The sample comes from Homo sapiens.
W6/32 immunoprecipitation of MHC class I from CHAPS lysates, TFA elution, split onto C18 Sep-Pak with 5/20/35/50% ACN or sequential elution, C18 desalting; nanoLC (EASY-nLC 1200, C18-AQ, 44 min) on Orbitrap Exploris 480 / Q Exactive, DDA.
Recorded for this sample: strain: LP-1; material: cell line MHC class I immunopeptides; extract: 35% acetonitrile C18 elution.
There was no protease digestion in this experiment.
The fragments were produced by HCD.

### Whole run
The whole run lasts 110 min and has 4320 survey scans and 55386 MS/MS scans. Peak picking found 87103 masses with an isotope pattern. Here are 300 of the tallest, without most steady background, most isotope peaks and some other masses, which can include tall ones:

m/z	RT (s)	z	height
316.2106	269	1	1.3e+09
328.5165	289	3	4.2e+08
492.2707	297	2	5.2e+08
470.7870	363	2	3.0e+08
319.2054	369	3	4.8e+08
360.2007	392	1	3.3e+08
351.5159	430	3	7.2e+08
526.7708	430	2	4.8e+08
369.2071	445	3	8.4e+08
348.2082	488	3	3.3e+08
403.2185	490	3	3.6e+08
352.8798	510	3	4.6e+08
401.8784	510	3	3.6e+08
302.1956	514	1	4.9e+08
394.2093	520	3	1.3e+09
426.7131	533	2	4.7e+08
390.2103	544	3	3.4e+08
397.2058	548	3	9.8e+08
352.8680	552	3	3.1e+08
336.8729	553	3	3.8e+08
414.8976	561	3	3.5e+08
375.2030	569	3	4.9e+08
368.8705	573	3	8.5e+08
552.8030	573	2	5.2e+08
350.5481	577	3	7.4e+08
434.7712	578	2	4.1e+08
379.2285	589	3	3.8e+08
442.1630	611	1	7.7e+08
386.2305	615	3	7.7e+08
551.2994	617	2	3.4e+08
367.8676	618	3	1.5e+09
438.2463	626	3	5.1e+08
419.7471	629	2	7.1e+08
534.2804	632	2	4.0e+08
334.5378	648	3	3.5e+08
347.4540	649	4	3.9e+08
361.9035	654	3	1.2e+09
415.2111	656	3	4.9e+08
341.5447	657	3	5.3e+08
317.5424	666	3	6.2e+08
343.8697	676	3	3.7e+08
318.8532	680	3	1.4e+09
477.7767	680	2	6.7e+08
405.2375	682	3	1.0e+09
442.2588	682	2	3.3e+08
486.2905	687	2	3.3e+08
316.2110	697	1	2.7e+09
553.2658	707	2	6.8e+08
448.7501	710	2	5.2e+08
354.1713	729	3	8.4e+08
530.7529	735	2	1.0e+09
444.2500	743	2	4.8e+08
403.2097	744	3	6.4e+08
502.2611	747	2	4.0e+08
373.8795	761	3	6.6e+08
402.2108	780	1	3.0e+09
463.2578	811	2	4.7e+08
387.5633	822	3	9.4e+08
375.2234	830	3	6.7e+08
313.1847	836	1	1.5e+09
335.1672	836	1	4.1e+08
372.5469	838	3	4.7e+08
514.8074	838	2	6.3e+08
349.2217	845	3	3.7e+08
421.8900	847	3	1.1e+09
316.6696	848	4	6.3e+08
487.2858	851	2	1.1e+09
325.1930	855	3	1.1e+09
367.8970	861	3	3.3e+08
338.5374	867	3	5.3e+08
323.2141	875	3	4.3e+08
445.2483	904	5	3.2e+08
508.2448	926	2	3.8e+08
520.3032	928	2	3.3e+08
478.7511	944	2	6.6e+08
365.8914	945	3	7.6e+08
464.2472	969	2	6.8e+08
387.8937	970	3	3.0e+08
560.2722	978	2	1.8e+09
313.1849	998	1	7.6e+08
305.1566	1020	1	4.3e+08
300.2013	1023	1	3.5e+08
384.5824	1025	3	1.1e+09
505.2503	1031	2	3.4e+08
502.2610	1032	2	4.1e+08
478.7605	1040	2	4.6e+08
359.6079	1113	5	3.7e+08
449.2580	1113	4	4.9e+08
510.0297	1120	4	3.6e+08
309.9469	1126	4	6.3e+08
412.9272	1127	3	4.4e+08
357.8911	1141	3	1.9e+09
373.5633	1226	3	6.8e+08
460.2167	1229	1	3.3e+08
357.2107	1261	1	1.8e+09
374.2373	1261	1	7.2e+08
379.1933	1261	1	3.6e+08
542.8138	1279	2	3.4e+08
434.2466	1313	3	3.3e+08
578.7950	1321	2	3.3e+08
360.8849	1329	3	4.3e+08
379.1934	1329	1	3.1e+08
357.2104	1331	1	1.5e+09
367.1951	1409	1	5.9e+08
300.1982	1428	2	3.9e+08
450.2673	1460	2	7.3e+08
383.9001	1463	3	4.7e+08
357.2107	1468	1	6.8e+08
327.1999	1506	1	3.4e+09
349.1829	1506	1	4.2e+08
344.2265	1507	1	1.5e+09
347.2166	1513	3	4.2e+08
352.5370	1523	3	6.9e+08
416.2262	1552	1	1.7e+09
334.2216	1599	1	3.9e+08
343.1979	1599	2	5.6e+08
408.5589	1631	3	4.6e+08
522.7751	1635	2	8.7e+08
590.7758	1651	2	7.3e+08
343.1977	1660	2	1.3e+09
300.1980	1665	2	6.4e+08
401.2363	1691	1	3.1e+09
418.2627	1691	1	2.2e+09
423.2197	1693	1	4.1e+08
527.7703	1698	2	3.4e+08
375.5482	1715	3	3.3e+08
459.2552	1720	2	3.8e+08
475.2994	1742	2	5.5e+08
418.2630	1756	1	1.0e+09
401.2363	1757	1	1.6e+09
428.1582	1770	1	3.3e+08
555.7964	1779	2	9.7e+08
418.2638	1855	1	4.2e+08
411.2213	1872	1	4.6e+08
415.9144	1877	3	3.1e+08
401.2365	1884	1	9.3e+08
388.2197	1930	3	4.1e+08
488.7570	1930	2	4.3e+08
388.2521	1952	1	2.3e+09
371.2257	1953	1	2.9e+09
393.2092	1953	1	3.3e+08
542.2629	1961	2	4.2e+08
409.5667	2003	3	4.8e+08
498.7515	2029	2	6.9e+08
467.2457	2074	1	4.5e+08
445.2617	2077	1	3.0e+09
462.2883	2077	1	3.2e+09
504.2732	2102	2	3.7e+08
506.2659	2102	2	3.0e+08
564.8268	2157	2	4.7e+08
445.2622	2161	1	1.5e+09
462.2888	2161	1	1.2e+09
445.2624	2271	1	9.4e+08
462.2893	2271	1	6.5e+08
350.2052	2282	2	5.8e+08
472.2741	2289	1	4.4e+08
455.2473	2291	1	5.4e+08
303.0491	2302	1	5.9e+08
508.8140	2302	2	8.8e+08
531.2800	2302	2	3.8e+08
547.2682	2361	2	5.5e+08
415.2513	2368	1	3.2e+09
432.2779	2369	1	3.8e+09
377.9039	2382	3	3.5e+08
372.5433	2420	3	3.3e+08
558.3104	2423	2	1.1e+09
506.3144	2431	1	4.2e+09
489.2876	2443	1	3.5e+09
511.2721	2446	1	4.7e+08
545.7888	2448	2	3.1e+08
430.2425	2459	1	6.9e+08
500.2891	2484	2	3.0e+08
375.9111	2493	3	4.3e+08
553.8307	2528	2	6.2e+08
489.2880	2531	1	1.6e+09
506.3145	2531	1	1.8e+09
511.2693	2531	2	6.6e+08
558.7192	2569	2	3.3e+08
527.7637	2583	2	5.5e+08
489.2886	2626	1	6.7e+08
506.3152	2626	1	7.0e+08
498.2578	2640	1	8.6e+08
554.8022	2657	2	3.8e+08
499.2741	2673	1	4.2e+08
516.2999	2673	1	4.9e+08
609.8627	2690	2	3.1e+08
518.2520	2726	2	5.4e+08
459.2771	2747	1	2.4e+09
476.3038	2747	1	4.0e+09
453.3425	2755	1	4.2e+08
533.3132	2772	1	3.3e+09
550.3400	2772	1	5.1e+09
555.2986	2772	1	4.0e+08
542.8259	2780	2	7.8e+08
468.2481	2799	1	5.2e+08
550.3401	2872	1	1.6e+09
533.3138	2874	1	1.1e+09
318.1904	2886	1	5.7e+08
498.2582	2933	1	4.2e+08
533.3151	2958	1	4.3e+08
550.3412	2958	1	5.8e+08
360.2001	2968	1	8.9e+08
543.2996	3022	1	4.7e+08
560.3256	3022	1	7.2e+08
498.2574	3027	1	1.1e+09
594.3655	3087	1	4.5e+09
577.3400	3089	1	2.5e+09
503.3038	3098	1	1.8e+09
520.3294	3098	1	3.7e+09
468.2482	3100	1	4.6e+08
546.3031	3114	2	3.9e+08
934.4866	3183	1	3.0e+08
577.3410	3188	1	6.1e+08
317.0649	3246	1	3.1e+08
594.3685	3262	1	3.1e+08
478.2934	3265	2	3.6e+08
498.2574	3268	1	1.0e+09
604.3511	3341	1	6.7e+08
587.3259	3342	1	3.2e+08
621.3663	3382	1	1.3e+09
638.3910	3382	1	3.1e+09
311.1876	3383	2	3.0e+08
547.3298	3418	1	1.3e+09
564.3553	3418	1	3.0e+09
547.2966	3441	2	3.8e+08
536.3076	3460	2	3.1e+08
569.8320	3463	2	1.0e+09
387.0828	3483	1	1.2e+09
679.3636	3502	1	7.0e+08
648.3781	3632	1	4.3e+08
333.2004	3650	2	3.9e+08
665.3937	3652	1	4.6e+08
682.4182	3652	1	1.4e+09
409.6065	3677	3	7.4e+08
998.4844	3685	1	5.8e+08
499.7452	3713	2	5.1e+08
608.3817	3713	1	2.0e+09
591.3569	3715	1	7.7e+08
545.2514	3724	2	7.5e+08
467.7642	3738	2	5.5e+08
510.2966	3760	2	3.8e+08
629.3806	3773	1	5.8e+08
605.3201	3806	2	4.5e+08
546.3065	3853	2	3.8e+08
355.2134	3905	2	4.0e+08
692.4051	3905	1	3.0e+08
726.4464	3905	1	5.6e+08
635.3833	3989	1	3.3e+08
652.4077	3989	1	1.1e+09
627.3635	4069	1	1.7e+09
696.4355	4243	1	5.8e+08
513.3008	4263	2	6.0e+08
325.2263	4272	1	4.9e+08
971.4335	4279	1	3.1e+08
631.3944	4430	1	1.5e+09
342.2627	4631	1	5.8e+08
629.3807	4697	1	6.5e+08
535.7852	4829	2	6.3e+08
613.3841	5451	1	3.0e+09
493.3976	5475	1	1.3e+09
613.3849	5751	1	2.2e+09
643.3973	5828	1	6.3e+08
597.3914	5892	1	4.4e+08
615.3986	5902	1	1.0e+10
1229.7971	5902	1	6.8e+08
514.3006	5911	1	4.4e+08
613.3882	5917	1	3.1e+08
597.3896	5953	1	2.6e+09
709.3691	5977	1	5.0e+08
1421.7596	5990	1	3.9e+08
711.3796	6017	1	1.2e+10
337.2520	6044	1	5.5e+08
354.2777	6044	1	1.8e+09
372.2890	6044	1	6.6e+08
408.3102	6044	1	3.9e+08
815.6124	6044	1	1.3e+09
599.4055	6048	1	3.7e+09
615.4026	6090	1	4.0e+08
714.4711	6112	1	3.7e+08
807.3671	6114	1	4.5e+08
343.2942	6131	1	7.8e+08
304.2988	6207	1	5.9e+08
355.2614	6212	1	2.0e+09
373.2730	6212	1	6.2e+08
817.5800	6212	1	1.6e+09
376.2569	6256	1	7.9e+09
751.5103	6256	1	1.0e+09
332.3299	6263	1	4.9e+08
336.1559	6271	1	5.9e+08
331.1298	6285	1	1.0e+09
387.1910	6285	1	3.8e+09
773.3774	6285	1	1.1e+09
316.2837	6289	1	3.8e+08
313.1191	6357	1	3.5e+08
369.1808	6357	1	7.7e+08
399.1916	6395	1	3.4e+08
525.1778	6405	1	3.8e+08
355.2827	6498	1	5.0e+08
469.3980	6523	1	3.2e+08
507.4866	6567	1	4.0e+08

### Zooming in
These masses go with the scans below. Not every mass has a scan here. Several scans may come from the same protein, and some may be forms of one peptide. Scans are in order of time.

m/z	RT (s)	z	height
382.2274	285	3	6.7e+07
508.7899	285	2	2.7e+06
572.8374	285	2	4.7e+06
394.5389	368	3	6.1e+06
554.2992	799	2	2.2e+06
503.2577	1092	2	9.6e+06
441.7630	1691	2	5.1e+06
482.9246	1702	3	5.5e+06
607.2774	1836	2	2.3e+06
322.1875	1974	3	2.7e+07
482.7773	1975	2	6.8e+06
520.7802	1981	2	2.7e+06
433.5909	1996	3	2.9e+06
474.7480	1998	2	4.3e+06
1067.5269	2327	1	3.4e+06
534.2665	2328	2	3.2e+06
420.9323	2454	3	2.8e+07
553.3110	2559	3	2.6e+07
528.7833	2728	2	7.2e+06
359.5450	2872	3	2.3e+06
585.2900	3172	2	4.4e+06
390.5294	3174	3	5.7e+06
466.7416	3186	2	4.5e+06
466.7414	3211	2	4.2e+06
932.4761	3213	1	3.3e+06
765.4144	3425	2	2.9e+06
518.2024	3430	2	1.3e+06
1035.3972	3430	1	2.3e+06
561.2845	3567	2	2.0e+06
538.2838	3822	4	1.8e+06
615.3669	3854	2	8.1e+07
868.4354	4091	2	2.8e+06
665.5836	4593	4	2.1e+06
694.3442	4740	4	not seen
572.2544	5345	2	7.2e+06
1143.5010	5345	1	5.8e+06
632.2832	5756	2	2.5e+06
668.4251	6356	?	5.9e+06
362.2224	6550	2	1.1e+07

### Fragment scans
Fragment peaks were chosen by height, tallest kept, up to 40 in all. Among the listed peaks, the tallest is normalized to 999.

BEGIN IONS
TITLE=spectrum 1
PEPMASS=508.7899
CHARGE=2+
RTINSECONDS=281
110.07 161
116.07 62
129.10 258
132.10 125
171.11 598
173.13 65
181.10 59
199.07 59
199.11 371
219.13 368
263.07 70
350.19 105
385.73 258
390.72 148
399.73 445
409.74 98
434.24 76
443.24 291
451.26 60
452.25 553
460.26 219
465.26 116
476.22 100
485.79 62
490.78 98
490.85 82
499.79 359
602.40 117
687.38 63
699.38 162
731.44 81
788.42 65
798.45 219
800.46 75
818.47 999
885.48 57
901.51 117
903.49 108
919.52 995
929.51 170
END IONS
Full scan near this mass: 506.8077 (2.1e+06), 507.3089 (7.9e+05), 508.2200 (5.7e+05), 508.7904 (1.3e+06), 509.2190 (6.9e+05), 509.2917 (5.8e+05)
Peak labels: 132.10 = y1, 171.11 = a2, 181.10 = b2-H2O, 199.11 = b2, 219.13 = y2, 350.19 = b6++, 390.72 = b7-H2O++, 399.73 = b7++, 409.74 = y7++, 434.24 = b8-H2O++, 443.24 = b8++, 451.26 = y8-H2O++, 460.26 = y8++, 499.79 = p-H2O++, 602.40 = y5, 699.38 = b6, 731.44 = y6, 798.45 = b7, 800.46 = y7-H2O, 818.47 = y7, 885.48 = b8, 901.51 = y8-H2O, 919.52 = y8
Possible peptides:
1. PTSERKVSL	high
From: Kinetochore protein NDC80 homolog (NDC80, O14777)

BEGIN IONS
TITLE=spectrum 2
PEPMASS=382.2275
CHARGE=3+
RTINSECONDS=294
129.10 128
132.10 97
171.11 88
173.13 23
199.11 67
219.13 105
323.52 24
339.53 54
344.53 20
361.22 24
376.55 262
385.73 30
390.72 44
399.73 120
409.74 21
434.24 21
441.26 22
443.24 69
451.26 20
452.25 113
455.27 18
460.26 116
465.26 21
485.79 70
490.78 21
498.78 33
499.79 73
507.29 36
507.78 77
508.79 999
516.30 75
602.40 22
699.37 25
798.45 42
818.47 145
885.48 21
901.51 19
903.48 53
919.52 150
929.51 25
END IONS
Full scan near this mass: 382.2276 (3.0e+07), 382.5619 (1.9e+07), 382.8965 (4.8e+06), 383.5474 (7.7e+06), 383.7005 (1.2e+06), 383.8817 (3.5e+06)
Compared with scan 1, this peptide measures about 128.10 Da heavier. Recurring here: scan 1's y1, y2, y5, y7, y7++, y8 and y8++. Shifted by that mass, divided by the ion's charge: scan 1's b8++ to 507.29 (b9++ here).
Peak labels: 132.10 = y1, 199.11 = b4-NH3++, 219.13 = y2, 339.53 = y9+++, 376.55 = p-NH3+++, 409.74 = y7++, 451.26 = y8-H2O++, 455.27 = b8-NH3++, 460.26 = y8++, 498.78 = b9-NH3++, 499.79 = y9-H2O++, 507.29 = b9++, 508.79 = y9++, 602.40 = y5, 699.37 = b6, 818.47 = y7, 901.51 = y8-H2O, 919.52 = y8
Possible peptides:
1. KPTSERKVSL	high
From: Kinetochore protein NDC80 homolog (NDC80, O14777)

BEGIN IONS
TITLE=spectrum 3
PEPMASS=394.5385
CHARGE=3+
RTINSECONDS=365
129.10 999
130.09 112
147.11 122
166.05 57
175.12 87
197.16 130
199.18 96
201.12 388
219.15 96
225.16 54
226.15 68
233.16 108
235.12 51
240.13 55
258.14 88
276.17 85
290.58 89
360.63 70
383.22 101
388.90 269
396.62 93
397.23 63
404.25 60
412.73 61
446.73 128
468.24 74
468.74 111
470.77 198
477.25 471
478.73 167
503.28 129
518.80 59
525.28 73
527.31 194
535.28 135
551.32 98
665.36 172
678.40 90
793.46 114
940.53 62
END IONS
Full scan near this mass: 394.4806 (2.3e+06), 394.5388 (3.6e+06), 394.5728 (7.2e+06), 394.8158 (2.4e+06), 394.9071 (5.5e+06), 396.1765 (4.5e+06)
Peak labels: 175.12 = y1, 201.12 = a2, 412.73 = y6++, 468.24 = y7-H2O++, 468.74 = y7-NH3++, 477.25 = y7++, 525.28 = y8-NH3++
Possible peptides:
1. DIERINHER	fairly high
2. KEEFLTGTEK	very low
Another sequence also explains some of the peaks.
From: Kinetochore protein NDC80 homolog (NDC80, O14777)
Likely co-fragmented peptide: KIFKNFKEK [z=3] - 147.11 = y1, 404.25 = y3, 551.32 = y4, 665.36 = y5, 793.46 = y6, 940.53 = y7

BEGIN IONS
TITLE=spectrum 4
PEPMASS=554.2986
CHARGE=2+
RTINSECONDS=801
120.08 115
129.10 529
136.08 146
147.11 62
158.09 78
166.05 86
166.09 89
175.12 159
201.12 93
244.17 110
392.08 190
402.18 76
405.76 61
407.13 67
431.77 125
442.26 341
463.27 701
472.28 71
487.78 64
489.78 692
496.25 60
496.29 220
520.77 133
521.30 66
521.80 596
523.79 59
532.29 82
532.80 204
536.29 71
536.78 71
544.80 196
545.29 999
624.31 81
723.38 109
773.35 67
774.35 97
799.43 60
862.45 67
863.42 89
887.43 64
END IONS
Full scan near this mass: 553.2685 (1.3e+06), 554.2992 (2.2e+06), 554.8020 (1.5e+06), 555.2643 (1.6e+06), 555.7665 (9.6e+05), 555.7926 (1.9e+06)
Peak labels: 136.08 = imm Y, 158.09 = y1-NH3, 175.12 = y1, 201.12 = a2, 489.78 = y8++, 496.25 = y4, 545.29 = p-H2O++, 624.31 = y5, 723.38 = y6, 862.45 = y7-NH3
Possible peptides:
1. EVRVQYTGR	high
From: Alpha-1,3-mannosyl-glycoprotein 2-beta-N-acetylglucosaminyltransferase (MGAT1, P26572)

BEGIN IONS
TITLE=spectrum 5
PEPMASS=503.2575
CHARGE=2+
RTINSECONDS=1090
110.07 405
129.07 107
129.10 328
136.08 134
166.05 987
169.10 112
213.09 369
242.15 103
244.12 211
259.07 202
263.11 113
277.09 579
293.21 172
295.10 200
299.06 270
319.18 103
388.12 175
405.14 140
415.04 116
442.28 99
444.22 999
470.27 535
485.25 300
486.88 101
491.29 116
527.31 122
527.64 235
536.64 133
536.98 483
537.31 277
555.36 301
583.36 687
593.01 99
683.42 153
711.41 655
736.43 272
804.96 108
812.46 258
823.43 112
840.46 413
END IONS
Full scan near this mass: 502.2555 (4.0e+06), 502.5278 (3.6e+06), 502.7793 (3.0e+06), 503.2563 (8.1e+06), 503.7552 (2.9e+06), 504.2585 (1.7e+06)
Peak labels: 166.05 = y1, 277.09 = y2-H2O, 295.10 = y2, 405.14 = y3-H2O, 442.28 = a4, 470.27 = b4, 555.36 = a5, 583.36 = b5, 683.42 = a6, 711.41 = b6, 812.46 = a7, 823.43 = b7-NH3, 840.46 = b7
Possible peptides:
1. DRVVIQEM[Oxidation]	high
From: Replication factor C subunit 3 (RFC3, P40938)

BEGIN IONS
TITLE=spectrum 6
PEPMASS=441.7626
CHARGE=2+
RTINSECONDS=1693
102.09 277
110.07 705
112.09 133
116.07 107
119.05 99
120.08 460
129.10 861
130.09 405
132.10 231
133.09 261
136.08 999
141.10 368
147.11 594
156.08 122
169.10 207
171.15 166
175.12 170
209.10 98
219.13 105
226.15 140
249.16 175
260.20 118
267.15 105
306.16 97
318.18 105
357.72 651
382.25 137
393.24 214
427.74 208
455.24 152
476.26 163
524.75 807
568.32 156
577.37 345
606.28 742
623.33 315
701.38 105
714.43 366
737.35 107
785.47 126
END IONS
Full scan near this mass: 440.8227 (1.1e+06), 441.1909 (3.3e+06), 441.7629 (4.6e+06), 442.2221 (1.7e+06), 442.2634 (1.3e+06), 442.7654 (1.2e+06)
Peak labels: 110.07 = imm H, 120.08 = imm F, 129.10 = y1-H2O, 130.09 = y1-NH3, 141.10 = a2, 147.11 = y1, 169.10 = b2, 209.10 = int. AH, 260.20 = y2, 306.16 = b3, 318.18 = int. GLF, 357.72 = y6++, 393.24 = y7++, 455.24 = int. HGLF, 476.26 = b5, 577.37 = y5, 623.33 = b6, 714.43 = y6, 785.47 = y7
Possible peptides:
1. PAHGLFLK	high
From: tRNA pseudouridine synthase-like 1 (PUSL1, Q8N0Z8)

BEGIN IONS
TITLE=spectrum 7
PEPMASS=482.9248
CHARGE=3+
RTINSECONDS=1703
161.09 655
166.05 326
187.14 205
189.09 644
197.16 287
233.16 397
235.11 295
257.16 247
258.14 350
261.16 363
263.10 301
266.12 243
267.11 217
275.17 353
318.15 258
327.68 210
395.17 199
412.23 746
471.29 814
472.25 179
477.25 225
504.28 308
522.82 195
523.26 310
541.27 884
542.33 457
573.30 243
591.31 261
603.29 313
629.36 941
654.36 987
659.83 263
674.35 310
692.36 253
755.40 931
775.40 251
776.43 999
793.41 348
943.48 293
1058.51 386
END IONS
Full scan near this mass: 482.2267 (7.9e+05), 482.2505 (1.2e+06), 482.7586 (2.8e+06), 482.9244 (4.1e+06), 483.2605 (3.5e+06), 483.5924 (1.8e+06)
Peak labels: 161.09 = int. ST-CO, 189.09 = int. ST, 235.11 = int. FD-CO, 257.16 = y2-H2O, 258.14 = y2-NH3, 263.10 = int. FD, 266.12 = int. HQ, 267.11 = int. EH, 275.17 = y2, 327.68 = y5++, 395.17 = int. EHQ, 412.23 = y3, 472.25 = y8++, 477.25 = p-NH3+++, 504.28 = b4, 523.26 = y4-H2O, 541.27 = y4, 573.30 = b5-H2O, 591.31 = b5, 603.29 = y10++, 654.36 = y5, 659.83 = y11++, 674.35 = b6-H2O, 692.36 = b6, 755.40 = y6, 775.40 = b7-H2O, 793.41 = b7, 943.48 = y8, 1058.51 = y9
Possible peptides:
1. KLFDSTTLEHQK	high
From: Eukaryotic translation initiation factor 3 subunit I (EIF3I, Q13347)

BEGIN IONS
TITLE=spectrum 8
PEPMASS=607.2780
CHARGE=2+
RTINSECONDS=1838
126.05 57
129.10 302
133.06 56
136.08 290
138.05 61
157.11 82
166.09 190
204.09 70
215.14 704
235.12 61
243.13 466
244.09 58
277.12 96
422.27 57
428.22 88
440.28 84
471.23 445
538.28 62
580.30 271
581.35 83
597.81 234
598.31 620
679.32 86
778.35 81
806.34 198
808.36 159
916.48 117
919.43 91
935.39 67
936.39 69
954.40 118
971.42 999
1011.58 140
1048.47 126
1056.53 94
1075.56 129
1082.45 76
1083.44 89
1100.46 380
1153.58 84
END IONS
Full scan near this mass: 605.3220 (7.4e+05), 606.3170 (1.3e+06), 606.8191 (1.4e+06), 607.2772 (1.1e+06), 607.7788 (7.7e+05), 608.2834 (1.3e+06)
Peak labels: 136.08 = imm Y, 166.09 = y1, 215.14 = a2, 243.13 = b2, 244.09 = int. NE, 277.12 = y2-H2O, 679.32 = y5, 808.36 = y6, 919.43 = b7, 954.40 = y7-NH3, 971.42 = y7, 1048.47 = b8, 1082.45 = y8-H2O, 1083.44 = y8-NH3, 1100.46 = y8
Possible peptides:
1. IEYERNNEF	high
From: Cyclic GMP-AMP synthase (CGAS, Q8N884)

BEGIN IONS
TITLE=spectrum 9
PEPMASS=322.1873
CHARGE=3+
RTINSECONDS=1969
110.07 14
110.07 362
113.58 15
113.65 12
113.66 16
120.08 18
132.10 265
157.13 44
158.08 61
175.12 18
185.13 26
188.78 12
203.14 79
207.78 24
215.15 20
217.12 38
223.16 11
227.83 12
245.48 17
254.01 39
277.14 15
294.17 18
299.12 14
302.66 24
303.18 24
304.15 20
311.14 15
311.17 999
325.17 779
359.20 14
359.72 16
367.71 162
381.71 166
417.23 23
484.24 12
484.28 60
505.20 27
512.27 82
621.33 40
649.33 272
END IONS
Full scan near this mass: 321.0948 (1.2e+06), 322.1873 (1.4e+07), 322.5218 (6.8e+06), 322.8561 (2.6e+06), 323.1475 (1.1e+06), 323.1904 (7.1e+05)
Peak labels: 110.07 = imm H, 120.08 = imm F, 132.10 = y1, 185.13 = y2-H2O, 203.14 = y2, 277.14 = b2-NH3, 294.17 = b2, 325.17 = b5++, 381.71 = b6++, 417.23 = b7++, 484.28 = a4, 512.27 = b4, 621.33 = a5, 649.33 = b5
Possible peptides:
1. HRAFHLAL	high
From: Dol-P-Man:Man(5)GlcNAc(2)-PP-Dol alpha-1,3-mannosyltransferase (ALG3, Q92685)

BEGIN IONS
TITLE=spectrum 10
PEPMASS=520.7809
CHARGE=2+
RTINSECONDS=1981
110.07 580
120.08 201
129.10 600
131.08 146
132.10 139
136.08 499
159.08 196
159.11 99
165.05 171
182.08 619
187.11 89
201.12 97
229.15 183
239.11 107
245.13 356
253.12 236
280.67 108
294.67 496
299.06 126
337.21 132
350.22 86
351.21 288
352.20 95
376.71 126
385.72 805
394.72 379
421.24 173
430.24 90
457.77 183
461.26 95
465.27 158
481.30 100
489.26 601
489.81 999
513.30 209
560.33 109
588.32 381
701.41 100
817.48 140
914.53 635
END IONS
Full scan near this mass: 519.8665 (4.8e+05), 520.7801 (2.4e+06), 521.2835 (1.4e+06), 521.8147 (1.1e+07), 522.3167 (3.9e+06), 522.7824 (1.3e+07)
Peak labels: 110.07 = imm H, 131.08 = int. SA-CO, 136.08 = imm Y, 159.08 = int. SA, 182.08 = y1, 201.12 = int. LS, 239.11 = b2, 245.13 = b4++, 253.12 = y2, 294.67 = b5++, 350.22 = int. IHV, 351.21 = b6++, 352.20 = b3, 385.72 = b7-H2O++, 394.72 = b7++, 421.24 = b8-H2O++, 430.24 = b8++, 461.26 = a4, 489.26 = b4, 560.33 = a5, 588.32 = b5, 701.41 = b6
Possible peptides:
1. HTIHVLSAY	high
From: Cullin-9 (CUL9, Q8IWT3)

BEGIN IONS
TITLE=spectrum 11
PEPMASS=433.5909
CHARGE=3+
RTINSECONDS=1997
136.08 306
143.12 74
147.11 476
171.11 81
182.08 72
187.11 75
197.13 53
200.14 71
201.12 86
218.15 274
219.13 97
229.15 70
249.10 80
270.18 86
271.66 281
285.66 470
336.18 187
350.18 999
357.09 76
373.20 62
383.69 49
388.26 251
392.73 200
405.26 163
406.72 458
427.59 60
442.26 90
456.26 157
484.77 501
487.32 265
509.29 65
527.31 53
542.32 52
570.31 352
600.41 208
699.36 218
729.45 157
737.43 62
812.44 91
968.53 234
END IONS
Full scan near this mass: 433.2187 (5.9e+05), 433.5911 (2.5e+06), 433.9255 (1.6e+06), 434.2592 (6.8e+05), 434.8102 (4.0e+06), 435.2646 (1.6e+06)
Peak labels: 136.08 = imm Y, 143.12 = int. GL-CO, 147.11 = y1, 171.11 = int. GL, 200.14 = y2-H2O, 201.12 = y2-NH3, 218.15 = y2, 270.18 = int. LVG, 285.66 = b4++, 350.18 = b5++, 388.26 = y4, 405.26 = a3, 406.72 = b6++, 427.59 = p-H2O+++, 456.26 = b7++, 484.77 = b8++, 487.32 = y5, 542.32 = a4, 570.31 = b4, 600.41 = y6, 699.36 = b5, 729.45 = y7, 812.44 = b6, 968.53 = b8
Possible peptides:
1. RLYHELVGLAK	high
From: Rho GTPase-activating protein 45 (ARHGAP45, Q92619)

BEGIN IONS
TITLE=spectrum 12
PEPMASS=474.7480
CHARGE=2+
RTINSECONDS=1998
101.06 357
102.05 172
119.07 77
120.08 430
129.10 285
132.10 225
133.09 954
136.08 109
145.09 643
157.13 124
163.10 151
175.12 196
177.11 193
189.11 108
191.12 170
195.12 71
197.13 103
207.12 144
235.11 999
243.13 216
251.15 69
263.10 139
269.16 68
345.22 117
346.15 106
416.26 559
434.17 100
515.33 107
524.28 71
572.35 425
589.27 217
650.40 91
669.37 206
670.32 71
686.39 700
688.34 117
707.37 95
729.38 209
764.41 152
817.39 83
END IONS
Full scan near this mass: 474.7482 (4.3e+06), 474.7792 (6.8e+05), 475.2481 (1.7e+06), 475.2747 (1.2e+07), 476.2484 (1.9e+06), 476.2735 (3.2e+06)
Peak labels: 120.08 = imm F, 175.12 = y1, 235.11 = a2, 263.10 = b2, 345.22 = y3, 416.26 = y4, 434.17 = b4, 515.33 = y5, 572.35 = y6, 669.37 = y7-NH3, 686.39 = y7
Possible peptides:
1. DFNGVAAVR	high
From: tRNA pseudouridine synthase-like 1 (PUSL1, Q8N0Z8)

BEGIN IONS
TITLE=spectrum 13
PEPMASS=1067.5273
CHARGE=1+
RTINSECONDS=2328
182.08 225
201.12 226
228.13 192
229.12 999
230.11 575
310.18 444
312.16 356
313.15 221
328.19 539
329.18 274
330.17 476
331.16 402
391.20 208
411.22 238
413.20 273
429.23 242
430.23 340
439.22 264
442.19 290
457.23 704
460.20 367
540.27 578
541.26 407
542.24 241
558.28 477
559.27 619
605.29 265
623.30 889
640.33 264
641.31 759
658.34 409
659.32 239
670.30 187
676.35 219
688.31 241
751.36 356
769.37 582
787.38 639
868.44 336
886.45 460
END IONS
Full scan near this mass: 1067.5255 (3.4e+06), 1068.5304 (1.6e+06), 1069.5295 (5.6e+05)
Peak labels: 182.08 = y1, 201.12 = a2, 228.13 = int. QV, 229.12 = b2, 230.11 = int. TQ, 312.16 = int. VET-H2O, 313.15 = int. TTQ-H2O, 328.19 = b3, 329.18 = int. TQV, 330.17 = int. VET, 331.16 = int. TTQ, 391.20 = y3-H2O, 429.23 = a4, 430.23 = int. TTQV, 439.22 = b4-H2O, 457.23 = b4, 460.20 = int. ETTQ, 540.27 = b5-H2O, 558.28 = b5, 641.31 = b6-H2O, 659.32 = b6, 769.37 = b7-H2O, 787.38 = b7, 868.44 = b8-H2O, 886.45 = b8
Possible peptides:
1. EVVETTQVY	high
From: Plectin (PLEC, Q15149)

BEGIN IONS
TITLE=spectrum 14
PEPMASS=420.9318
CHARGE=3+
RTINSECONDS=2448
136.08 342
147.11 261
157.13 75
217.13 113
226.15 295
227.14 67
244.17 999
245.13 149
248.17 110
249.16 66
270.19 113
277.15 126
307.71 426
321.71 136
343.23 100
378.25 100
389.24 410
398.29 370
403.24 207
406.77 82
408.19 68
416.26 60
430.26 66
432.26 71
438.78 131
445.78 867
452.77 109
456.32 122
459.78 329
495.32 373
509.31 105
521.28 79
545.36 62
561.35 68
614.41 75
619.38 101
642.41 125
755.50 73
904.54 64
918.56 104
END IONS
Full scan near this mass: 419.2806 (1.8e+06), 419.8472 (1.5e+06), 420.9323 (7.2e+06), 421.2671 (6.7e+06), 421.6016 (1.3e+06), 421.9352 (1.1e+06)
Peak labels: 136.08 = imm Y, 147.11 = y1, 217.13 = int. PF-CO, 226.15 = y2-H2O, 227.14 = y2-NH3, 244.17 = y2, 245.13 = int. PF, 248.17 = b4++, 249.16 = int. YL-CO, 270.19 = b2, 277.15 = int. YL, 321.71 = b5++, 343.23 = y3, 398.29 = b3, 403.24 = b6++, 408.19 = int. PFY, 432.26 = y7++, 456.32 = y4, 459.78 = b7++, 509.31 = b8++, 521.28 = int. PFYL, 614.41 = a5, 619.38 = y5, 642.41 = b5, 918.56 = b7
Possible peptides:
1. RLKPFYLVPK	high
From: Cyclic GMP-AMP synthase (CGAS, Q8N884)

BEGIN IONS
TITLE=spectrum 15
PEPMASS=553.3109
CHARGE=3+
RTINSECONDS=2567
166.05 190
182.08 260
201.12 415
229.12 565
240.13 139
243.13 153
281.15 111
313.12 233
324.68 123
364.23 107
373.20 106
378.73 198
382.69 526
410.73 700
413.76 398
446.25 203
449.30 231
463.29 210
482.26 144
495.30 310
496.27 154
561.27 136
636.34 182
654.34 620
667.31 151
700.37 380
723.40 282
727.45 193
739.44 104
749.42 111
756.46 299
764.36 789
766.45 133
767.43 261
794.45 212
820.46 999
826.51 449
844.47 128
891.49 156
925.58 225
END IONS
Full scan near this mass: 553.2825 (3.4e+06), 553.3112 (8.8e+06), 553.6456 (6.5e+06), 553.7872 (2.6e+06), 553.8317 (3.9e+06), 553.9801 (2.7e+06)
Peak labels: 240.13 = b2, 378.73 = y7-CH4SO++, 410.73 = y7++, 446.25 = y8++, 482.26 = b4, 561.27 = int. PSTM[Oxidation]K, 636.34 = b6-H2O, 654.34 = b6, 723.40 = y6, 749.42 = b7-H2O, 756.46 = y7-CH4SO, 767.43 = b7, 820.46 = y7, 891.49 = y8
Possible peptides:
1. [Gln->pyro-Glu]-QKEITALAPSTM[Oxidation]KIK	fairly high
From: Actin, cytoplasmic 2 (ACTG1, P63261) (or a close relative)

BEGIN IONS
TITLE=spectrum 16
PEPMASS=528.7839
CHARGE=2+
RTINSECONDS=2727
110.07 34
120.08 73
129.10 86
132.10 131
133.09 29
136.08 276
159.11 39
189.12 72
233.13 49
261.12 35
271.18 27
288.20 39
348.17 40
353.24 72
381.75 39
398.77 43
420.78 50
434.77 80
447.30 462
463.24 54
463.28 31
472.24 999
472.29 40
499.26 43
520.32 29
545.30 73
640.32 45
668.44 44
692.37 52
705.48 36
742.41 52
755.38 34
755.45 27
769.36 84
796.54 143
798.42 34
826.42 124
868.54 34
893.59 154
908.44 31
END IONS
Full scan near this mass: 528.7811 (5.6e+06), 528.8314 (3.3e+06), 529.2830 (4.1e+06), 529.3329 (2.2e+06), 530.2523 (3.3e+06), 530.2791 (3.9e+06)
Peak labels: 120.08 = imm F, 132.10 = y1, 271.18 = y2-NH3, 288.20 = y2, 348.17 = b3-NH3, 463.24 = b8++, 545.30 = y5, 640.32 = b6, 692.37 = y6, 769.36 = b7, 908.44 = b8-NH3
Possible peptides:
1. [Gln->pyro-Glu]-QPRFGAERL	high
From: G-protein coupled receptor-associated sorting protein 1 (GPRASP1, Q5JY77)

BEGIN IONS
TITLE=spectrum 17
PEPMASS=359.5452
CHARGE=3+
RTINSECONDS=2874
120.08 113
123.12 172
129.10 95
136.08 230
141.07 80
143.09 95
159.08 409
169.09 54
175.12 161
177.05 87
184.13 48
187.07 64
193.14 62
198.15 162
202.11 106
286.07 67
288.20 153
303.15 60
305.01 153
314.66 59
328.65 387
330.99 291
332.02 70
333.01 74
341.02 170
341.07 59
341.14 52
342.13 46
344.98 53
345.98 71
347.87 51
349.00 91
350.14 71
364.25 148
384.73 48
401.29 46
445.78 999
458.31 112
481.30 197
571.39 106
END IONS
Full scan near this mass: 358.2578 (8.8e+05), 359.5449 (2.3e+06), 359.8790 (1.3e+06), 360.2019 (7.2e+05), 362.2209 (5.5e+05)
Peak labels: 136.08 = imm Y, 159.08 = a2, 175.12 = y1, 187.07 = b2, 288.20 = y2, 350.14 = b3, 364.25 = y6++, 401.29 = y3, 445.78 = y7++, 458.31 = y4, 481.30 = y8++, 571.39 = y5
Possible peptides:
1. DAYRLGILR	high
From: Protein arginine N-methyltransferase 6 (PRMT6, Q96LA8)

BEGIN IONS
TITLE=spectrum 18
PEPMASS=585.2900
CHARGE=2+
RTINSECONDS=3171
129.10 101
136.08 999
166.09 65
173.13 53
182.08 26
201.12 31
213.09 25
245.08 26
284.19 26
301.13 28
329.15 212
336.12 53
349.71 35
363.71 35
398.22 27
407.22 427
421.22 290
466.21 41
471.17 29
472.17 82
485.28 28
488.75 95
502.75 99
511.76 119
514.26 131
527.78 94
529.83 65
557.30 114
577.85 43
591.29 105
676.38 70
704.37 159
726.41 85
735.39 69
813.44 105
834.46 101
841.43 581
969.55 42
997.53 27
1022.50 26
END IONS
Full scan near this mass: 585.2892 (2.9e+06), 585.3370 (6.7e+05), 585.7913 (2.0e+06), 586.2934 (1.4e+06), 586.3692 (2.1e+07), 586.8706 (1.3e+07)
Peak labels: 136.08 = imm Y, 166.09 = y1, 301.13 = int. HY, 329.15 = y2, 336.12 = b3, 421.22 = b7++, 466.21 = y3, 502.75 = b8++, 527.78 = y8++, 591.29 = b5, 676.38 = a6, 704.37 = b6, 735.39 = y5, 813.44 = a7, 834.46 = y6, 841.43 = b7, 997.53 = y7
Possible peptides:
1. DGYVRIHYF	high
From: Eukaryotic translation initiation factor 3 subunit I (EIF3I, Q13347)

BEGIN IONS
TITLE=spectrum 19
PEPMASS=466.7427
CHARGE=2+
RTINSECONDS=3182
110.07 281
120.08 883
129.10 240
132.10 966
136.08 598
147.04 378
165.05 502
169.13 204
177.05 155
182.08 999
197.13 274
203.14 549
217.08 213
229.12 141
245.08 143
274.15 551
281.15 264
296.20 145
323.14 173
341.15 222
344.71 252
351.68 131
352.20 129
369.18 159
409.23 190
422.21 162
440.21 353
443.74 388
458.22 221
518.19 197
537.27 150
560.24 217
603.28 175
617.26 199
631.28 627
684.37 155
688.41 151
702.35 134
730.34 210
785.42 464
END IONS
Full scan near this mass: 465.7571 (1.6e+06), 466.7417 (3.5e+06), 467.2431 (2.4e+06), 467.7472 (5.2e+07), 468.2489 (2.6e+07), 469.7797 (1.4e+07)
Peak labels: 132.10 = y1, 203.14 = y2, 458.22 = p-NH3++, 518.19 = int. PSDM[Oxidation]A, 560.24 = b5, 603.28 = a6, 617.26 = int. PSDM[Oxidation]AV, 631.28 = b6, 702.35 = a7, 730.34 = b7
Possible peptides:
1. LPSDM[Oxidation]AVAL	medium
From: Plectin (PLEC, Q15149), if the peptide is right

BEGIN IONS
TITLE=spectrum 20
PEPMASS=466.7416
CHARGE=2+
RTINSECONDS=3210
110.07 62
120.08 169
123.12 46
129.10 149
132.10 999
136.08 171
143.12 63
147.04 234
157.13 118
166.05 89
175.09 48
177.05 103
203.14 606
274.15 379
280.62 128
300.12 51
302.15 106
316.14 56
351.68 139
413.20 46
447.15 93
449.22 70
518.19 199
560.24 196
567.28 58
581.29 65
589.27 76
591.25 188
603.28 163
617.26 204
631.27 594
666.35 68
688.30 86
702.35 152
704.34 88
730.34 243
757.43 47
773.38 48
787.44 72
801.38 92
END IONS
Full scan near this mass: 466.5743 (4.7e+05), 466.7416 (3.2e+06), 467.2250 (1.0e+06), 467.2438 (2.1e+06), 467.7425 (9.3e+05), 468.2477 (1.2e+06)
Peak labels: 132.10 = y1, 203.14 = y2, 300.12 = int. PSD, 413.20 = b4, 447.15 = int. PSDM[Oxidation], 518.19 = int. PSDM[Oxidation]A, 560.24 = b5, 567.28 = b6-CH4SO, 603.28 = a6, 617.26 = int. PSDM[Oxidation]AV, 631.27 = b6, 666.35 = b7-CH4SO, 702.35 = a7, 730.34 = b7, 773.38 = a8, 801.38 = b8
Possible peptides:
1. LPSDM[Oxidation]AVAL	fairly high
From: Plectin (PLEC, Q15149)

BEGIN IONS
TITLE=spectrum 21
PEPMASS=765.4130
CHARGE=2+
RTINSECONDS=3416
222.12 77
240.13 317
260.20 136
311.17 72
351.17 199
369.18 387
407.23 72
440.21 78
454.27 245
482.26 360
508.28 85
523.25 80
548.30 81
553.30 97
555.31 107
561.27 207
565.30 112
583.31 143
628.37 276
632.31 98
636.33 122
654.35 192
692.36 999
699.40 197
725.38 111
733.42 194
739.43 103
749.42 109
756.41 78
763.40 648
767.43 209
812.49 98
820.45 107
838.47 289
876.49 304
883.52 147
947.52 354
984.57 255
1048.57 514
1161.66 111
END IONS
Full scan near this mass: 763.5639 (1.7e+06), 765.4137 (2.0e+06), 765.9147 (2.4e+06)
Against scan 15, the neutral mass is about 128.10 Da lighter. The peaks in common include scan 15's b2, b4, b6 and b7. Moved by the same mass: that scan's y7 to 692.36 (y6 here), y8 to 763.40 (y7 here).
Peak labels: 222.12 = b2-H2O, 240.13 = b2, 260.20 = y2, 351.17 = b3-H2O, 369.18 = b3, 407.23 = y3, 454.27 = a4, 482.26 = b4, 508.28 = y4, 553.30 = b11-H2O++, 555.31 = a5, 561.27 = int. PSTM[Oxidation]K, 565.30 = b5-H2O, 583.31 = b5, 628.37 = y6-CH4SO, 636.33 = b6-H2O, 654.35 = b6, 692.36 = y6, 699.40 = y7-CH4SO, 733.42 = p-CH4SO++, 739.43 = a7, 749.42 = b7-H2O, 756.41 = p-H2O++, 763.40 = y7, 767.43 = b7, 812.49 = y8-CH4SO, 820.45 = b8-H2O, 838.47 = b8, 876.49 = y8, 883.52 = y9-CH4SO, 947.52 = y9, 984.57 = y10-CH4SO, 1048.57 = y10, 1161.66 = y11
Possible peptides:
1. [Gln->pyro-Glu]-QKEITALAPSTM[Oxidation]KI	high
From: Actin, cytoplasmic 2 (ACTG1, P63261) (or a close relative)

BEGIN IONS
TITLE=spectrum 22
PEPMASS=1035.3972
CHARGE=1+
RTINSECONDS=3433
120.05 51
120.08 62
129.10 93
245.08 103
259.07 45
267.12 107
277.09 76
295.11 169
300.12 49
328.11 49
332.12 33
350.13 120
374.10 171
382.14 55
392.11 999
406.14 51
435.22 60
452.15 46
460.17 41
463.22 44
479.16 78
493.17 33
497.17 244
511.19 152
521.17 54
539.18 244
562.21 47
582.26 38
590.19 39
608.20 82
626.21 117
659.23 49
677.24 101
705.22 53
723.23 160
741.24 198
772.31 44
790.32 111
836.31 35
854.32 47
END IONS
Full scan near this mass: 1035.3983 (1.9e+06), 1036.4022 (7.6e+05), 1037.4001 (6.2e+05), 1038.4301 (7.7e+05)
Peak labels: 120.08 = imm F, 245.08 = b2, 259.07 = int. EM[Oxidation]-H2O, 267.12 = int. M[Oxidation]F-CO, 277.09 = int. EM[Oxidation], 295.11 = int. M[Oxidation]F, 328.11 = b3-CH4SO, 332.12 = int. FSD-H2O, 350.13 = int. FSD, 382.14 = int. M[Oxidation]FS, 392.11 = b3, 463.22 = int. FSDI, 497.17 = int. M[Oxidation]FSD, 511.19 = a4, 521.17 = b4-H2O, 539.18 = b4, 562.21 = b5-CH4SO, 608.20 = b5-H2O, 626.21 = b5, 677.24 = b6-CH4SO, 723.23 = b6-H2O, 741.24 = b6, 790.32 = b7-CH4SO, 836.31 = b7-H2O, 854.32 = b7
Possible peptides:
1. DEM[Oxidation]FSDIY	high
From: Translationally-controlled tumor protein (TPT1, P13693)

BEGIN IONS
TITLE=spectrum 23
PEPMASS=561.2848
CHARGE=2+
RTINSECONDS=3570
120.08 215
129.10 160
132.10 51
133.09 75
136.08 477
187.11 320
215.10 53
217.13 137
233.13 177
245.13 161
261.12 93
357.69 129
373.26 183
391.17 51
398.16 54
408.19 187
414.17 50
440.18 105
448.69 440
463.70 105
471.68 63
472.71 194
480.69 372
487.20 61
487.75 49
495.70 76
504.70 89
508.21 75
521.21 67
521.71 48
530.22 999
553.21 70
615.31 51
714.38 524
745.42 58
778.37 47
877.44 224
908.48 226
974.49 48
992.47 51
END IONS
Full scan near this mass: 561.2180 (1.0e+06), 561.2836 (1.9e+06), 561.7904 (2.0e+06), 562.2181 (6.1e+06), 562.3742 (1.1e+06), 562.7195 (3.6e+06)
Peak labels: 120.08 = imm F, 136.08 = imm Y, 217.13 = a2, 245.13 = b2, 357.69 = y6++, 373.26 = y3, 487.75 = y8++, 714.38 = y6, 877.44 = y7, 974.49 = y8
Possible peptides:
1. FPYPEDVRV	high
From: Ciliogenesis and planar polarity effector 1 (CPLANE1, Q9H799)

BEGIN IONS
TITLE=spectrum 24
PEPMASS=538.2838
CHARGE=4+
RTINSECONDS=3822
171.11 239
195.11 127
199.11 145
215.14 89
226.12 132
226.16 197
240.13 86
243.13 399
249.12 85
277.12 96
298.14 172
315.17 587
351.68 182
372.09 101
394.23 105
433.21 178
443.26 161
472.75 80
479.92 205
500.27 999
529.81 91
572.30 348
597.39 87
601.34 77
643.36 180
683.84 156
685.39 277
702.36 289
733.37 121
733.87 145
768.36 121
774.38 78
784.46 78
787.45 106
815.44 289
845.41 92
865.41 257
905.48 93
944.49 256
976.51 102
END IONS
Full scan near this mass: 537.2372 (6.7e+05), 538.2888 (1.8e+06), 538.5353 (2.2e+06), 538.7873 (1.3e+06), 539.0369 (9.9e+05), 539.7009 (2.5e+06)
Peak labels: 171.11 = a2, 199.11 = b2, 215.14 = int. IE-CO, 226.12 = int. PQ, 226.16 = int. PK, 243.13 = int. IE, 249.12 = int. TF, 277.12 = int. FE, 298.14 = y3-NH3, 315.17 = y3, 433.21 = b7++, 443.26 = y4, 572.30 = y5, 643.36 = y11++, 683.84 = b11++, 685.39 = y6, 733.37 = b12++, 733.87 = b12++ isotope, 784.46 = y7, 865.41 = b7, 976.51 = y16++
Possible peptides:
1. PTFKFEDPKFEVIEKPQA	fairly high
From: ATP synthase peripheral stalk subunit F6, mitochondrial (ATP5PF, P18859)

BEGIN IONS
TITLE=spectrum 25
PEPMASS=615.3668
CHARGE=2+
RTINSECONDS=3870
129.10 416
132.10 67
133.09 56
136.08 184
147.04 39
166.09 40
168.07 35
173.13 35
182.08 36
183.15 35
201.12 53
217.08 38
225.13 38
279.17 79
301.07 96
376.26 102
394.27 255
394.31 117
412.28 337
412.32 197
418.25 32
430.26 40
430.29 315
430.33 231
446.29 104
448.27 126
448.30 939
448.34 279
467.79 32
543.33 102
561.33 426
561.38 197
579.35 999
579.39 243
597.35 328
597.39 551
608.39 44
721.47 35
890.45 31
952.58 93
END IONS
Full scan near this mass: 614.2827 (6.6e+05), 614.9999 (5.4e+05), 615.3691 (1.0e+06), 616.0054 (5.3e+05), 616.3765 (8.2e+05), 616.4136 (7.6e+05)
Peak labels: -
Possible peptides: no peptide assigned

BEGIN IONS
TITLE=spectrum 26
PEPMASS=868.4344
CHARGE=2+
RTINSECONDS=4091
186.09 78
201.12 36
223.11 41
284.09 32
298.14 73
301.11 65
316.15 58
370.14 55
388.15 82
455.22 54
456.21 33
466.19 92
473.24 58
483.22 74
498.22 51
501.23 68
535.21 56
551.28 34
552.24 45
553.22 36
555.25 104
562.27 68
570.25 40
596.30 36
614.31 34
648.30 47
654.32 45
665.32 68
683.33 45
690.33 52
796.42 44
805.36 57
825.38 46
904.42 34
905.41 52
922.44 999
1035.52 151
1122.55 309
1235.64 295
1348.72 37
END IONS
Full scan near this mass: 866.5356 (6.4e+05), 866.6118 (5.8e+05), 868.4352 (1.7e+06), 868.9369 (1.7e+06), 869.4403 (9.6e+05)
Peak labels: -
Possible peptides: unknown

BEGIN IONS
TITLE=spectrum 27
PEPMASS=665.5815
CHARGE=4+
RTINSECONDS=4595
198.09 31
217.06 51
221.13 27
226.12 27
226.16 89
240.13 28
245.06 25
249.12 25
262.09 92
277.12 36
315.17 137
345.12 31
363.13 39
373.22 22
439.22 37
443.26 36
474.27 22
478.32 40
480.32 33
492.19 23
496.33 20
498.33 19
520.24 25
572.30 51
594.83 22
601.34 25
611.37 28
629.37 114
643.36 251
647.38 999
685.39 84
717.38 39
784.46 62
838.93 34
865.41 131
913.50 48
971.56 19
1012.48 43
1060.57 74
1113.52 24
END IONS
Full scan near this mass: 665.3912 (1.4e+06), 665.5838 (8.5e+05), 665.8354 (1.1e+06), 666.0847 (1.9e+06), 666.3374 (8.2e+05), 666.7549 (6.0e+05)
Compared with scan 24, this peptide measures about 509.19 Da heavier. Shared peaks include that scan's y3, y4, y5, y6, y7 and y11++.
Peak labels: 198.09 = b2-CH4SO, 221.13 = int. TF-CO, 226.12 = int. PQ, 226.16 = int. PK, 245.06 = b2-NH3, 249.12 = int. TF, 262.09 = b2, 277.12 = int. FE, 315.17 = y3, 345.12 = b3-H2O, 363.13 = b3, 373.22 = int. PKF, 443.26 = y4, 474.27 = int. PTFK, 492.19 = b4-H2O, 520.24 = int. KFED, 572.30 = y5, 594.83 = y10++, 601.34 = int. PKFEV, 643.36 = y11++, 685.39 = y6, 717.38 = y18+++, 784.46 = y7, 838.93 = y14++, 913.50 = y8, 1060.57 = y9
Possible peptides:
1. M[Oxidation]NTFPTFKFEDPKFEVIEKPQA	high
From: ATP synthase peripheral stalk subunit F6, mitochondrial (ATP5PF, P18859)

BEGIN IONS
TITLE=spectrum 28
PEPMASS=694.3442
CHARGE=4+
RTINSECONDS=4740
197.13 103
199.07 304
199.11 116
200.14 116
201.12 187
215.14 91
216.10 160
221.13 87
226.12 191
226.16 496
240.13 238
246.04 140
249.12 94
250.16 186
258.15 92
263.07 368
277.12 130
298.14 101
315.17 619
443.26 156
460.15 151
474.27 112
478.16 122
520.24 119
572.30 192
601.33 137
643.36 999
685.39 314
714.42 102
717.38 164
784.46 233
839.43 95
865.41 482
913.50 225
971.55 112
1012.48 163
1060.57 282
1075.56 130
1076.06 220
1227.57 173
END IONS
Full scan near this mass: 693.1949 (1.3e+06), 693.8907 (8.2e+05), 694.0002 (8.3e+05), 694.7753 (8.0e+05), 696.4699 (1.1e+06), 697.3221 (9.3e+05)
Compared with scan 27, this peptide measures about 115.05 Da heavier. The peaks in common include that scan's y4, y5, y6, y7, y8, y9, y11++ and y18+++.
Peak labels: 199.07 = b2-CH4SO, 199.11 = int. PT, 216.10 = int. NT, 221.13 = int. TF-CO, 226.12 = int. PQ, 226.16 = int. PK, 240.13 = int. EK-H2O, 249.12 = int. TF, 258.15 = int. EK, 263.07 = b2, 277.12 = int. FE, 298.14 = y3-NH3, 315.17 = y3, 443.26 = y4, 460.15 = b4-H2O, 474.27 = int. PTFK, 478.16 = b4, 520.24 = int. KFED, 572.30 = y5, 601.33 = int. PKFEV, 643.36 = y11++, 685.39 = y6, 714.42 = int. PKFEVI, 717.38 = y18+++, 784.46 = y7, 913.50 = y8, 1060.57 = y9, 1075.56 = y18++, 1076.06 = y18++ isotope
Possible peptides:
1. DM[Oxidation]NTFPTFKFEDPKFEVIEKPQA	fairly high
From: ATP synthase peripheral stalk subunit F6, mitochondrial (ATP5PF, P18859)

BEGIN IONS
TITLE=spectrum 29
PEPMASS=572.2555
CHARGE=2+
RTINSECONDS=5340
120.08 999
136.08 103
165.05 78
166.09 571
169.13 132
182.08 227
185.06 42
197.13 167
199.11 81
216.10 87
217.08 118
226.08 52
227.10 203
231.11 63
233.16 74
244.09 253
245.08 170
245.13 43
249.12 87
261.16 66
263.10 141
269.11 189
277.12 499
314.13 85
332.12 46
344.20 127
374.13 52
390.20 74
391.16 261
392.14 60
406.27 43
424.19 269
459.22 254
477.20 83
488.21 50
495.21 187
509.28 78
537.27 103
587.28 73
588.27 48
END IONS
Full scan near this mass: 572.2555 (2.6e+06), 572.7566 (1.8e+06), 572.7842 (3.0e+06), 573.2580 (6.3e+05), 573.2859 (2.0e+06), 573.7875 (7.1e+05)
Peak labels: 120.08 = imm F, 166.09 = y1, 169.13 = int. PV-CO, 197.13 = int. PV, 216.10 = a2, 217.08 = int. DE-CO, 226.08 = b2-H2O, 244.09 = b2, 245.08 = int. DE, 245.13 = int. FP, 263.10 = int. FD, 277.12 = y2-H2O, 344.20 = int. FPV, 374.13 = b3-NH3, 391.16 = b3, 459.22 = int. PVFD, 488.21 = b4, 587.28 = b5, 588.27 = int. PVFDE
Possible peptides:
1. NEFPVFDEF	high
From: Cyclic GMP-AMP synthase (CGAS, Q8N884)

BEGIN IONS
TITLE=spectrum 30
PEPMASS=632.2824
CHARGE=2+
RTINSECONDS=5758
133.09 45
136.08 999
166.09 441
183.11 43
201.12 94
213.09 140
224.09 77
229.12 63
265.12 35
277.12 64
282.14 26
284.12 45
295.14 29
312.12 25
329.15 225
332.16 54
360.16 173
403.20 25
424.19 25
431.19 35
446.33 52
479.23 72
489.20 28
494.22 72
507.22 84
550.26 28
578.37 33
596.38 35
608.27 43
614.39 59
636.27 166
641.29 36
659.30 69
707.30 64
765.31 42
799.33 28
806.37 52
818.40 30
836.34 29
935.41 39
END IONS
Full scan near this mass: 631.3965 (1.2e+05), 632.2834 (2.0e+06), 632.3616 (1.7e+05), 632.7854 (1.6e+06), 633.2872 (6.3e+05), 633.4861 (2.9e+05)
Peak labels: 136.08 = imm Y, 166.09 = y1, 201.12 = a2, 213.09 = int. PD, 229.12 = b2, 277.12 = int. FE, 282.14 = b3-H2O, 284.12 = int. APD, 295.14 = int. FF, 329.15 = y2, 360.16 = int. PDF, 424.19 = int. FFE, 431.19 = int. APDF, 494.22 = b5-H2O, 507.22 = int. PDFF, 636.27 = int. PDFFE, 641.29 = b6-H2O, 659.30 = b6, 799.33 = int. PDFFEY, 806.37 = b7, 935.41 = b8
Possible peptides:
1. EVAPDFFEYF	high
From: Alpha-1,3-mannosyl-glycoprotein 2-beta-N-acetylglucosaminyltransferase (MGAT1, P26572)

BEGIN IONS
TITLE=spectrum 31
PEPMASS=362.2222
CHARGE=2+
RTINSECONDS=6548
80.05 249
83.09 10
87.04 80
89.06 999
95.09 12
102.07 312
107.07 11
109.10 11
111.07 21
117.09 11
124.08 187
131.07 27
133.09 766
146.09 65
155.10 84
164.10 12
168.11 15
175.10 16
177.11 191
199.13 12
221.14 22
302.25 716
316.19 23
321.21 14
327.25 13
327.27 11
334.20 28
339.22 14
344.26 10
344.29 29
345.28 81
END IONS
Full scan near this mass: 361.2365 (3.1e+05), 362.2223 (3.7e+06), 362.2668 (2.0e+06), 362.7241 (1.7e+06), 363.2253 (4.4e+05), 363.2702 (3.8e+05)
Peak labels: -
Possible peptides: none found

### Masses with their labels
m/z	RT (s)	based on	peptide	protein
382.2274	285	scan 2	KPTSERKVSL	NDC80
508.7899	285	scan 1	PTSERKVSL	NDC80
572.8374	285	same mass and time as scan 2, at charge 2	KPTSERKVSL	NDC80
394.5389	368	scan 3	DIERINHER	NDC80
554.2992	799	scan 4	EVRVQYTGR	MGAT1
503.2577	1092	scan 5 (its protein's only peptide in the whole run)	DRVVIQEM[Oxidation]	RFC3 (rests on one peptide)
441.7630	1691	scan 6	PAHGLFLK	PUSL1
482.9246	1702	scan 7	KLFDSTTLEHQK	EIF3I
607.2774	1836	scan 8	IEYERNNEF	CGAS
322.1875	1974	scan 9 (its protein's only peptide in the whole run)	HRAFHLAL	ALG3 (rests on one peptide)
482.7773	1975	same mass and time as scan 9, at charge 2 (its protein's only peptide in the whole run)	HRAFHLAL	ALG3 (rests on one peptide)
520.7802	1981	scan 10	HTIHVLSAY	CUL9
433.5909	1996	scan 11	RLYHELVGLAK	ARHGAP45
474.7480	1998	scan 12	DFNGVAAVR	PUSL1
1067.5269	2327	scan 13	EVVETTQVY	PLEC
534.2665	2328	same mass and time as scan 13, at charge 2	EVVETTQVY	PLEC
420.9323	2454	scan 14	RLKPFYLVPK	CGAS
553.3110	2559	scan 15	[Gln->pyro-Glu]-QKEITALAPSTM[Oxidation]KIK	ACTG1 (or a close relative)
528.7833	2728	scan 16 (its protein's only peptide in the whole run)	[Gln->pyro-Glu]-QPRFGAERL	GPRASP1 (rests on one peptide)
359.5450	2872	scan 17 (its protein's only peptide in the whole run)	DAYRLGILR	PRMT6 (rests on one peptide)
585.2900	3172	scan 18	DGYVRIHYF	EIF3I
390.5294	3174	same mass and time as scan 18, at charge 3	DGYVRIHYF	EIF3I
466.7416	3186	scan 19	LPSDM[Oxidation]AVAL (uncertain)	PLEC, if the peptide is right
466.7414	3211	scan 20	LPSDM[Oxidation]AVAL	PLEC
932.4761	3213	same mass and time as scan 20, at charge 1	LPSDM[Oxidation]AVAL	PLEC
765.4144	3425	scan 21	[Gln->pyro-Glu]-QKEITALAPSTM[Oxidation]KI	ACTG1 (or a close relative)
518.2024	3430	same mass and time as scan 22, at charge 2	DEM[Oxidation]FSDIY	TPT1
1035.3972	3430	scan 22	DEM[Oxidation]FSDIY	TPT1
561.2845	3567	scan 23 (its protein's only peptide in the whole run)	FPYPEDVRV	CPLANE1 (rests on one peptide)
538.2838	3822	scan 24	PTFKFEDPKFEVIEKPQA	ATP5PF
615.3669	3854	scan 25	unknown	-
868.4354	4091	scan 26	unknown	-
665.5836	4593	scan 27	M[Oxidation]NTFPTFKFEDPKFEVIEKPQA	ATP5PF
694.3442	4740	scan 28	DM[Oxidation]NTFPTFKFEDPKFEVIEKPQA	ATP5PF
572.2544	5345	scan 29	NEFPVFDEF	CGAS
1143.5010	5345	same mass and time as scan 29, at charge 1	NEFPVFDEF	CGAS
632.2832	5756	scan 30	EVAPDFFEYF	MGAT1
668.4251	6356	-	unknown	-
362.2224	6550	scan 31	unknown	-

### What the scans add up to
- Scans 1, 2 and 3: 3 peptides of Kinetochore protein NDC80 homolog (NDC80, O14777). These scans cover residues 47-56 and 365-373 of its 642 residues.
- Scans 4 and 30: 2 peptides of Alpha-1,3-mannosyl-glycoprotein 2-beta-N-acetylglucosaminyltransferase (MGAT1, P26572). These scans cover residues 213-222 and 383-391 of its 445 residues.
- Scans 6 and 12: 2 peptides of tRNA pseudouridine synthase-like 1 (PUSL1, Q8N0Z8). These scans cover residues 24-32 and 273-280 of its 303 residues.
- Scans 7 and 18: 2 peptides of Eukaryotic translation initiation factor 3 subunit I (EIF3I, Q13347). These scans cover residues 213-224 and 306-314 of its 325 residues.
- Scans 8, 14 and 29: 3 peptides of Cyclic GMP-AMP synthase (CGAS, Q8N884). These scans cover residues 353-362 and 508-522 of its 522 residues.
- Scans 13 and 20: 2 peptides of Plectin (PLEC, Q15149). These scans cover residues 3186-3194 and 3687-3695 of its 4684 residues. Scan 19 may belong here too.
- Scans 15 and 21: 2 peptides of Actin, cytoplasmic 2 (ACTG1, P63261). These scans cover residues 314-328 of its 375 residues. Each could also come from a close relative.
- Scans 24, 27 and 28: 3 peptides of ATP synthase peripheral stalk subunit F6, mitochondrial (ATP5PF, P18859). These scans cover residues 86-108 of its 108 residues.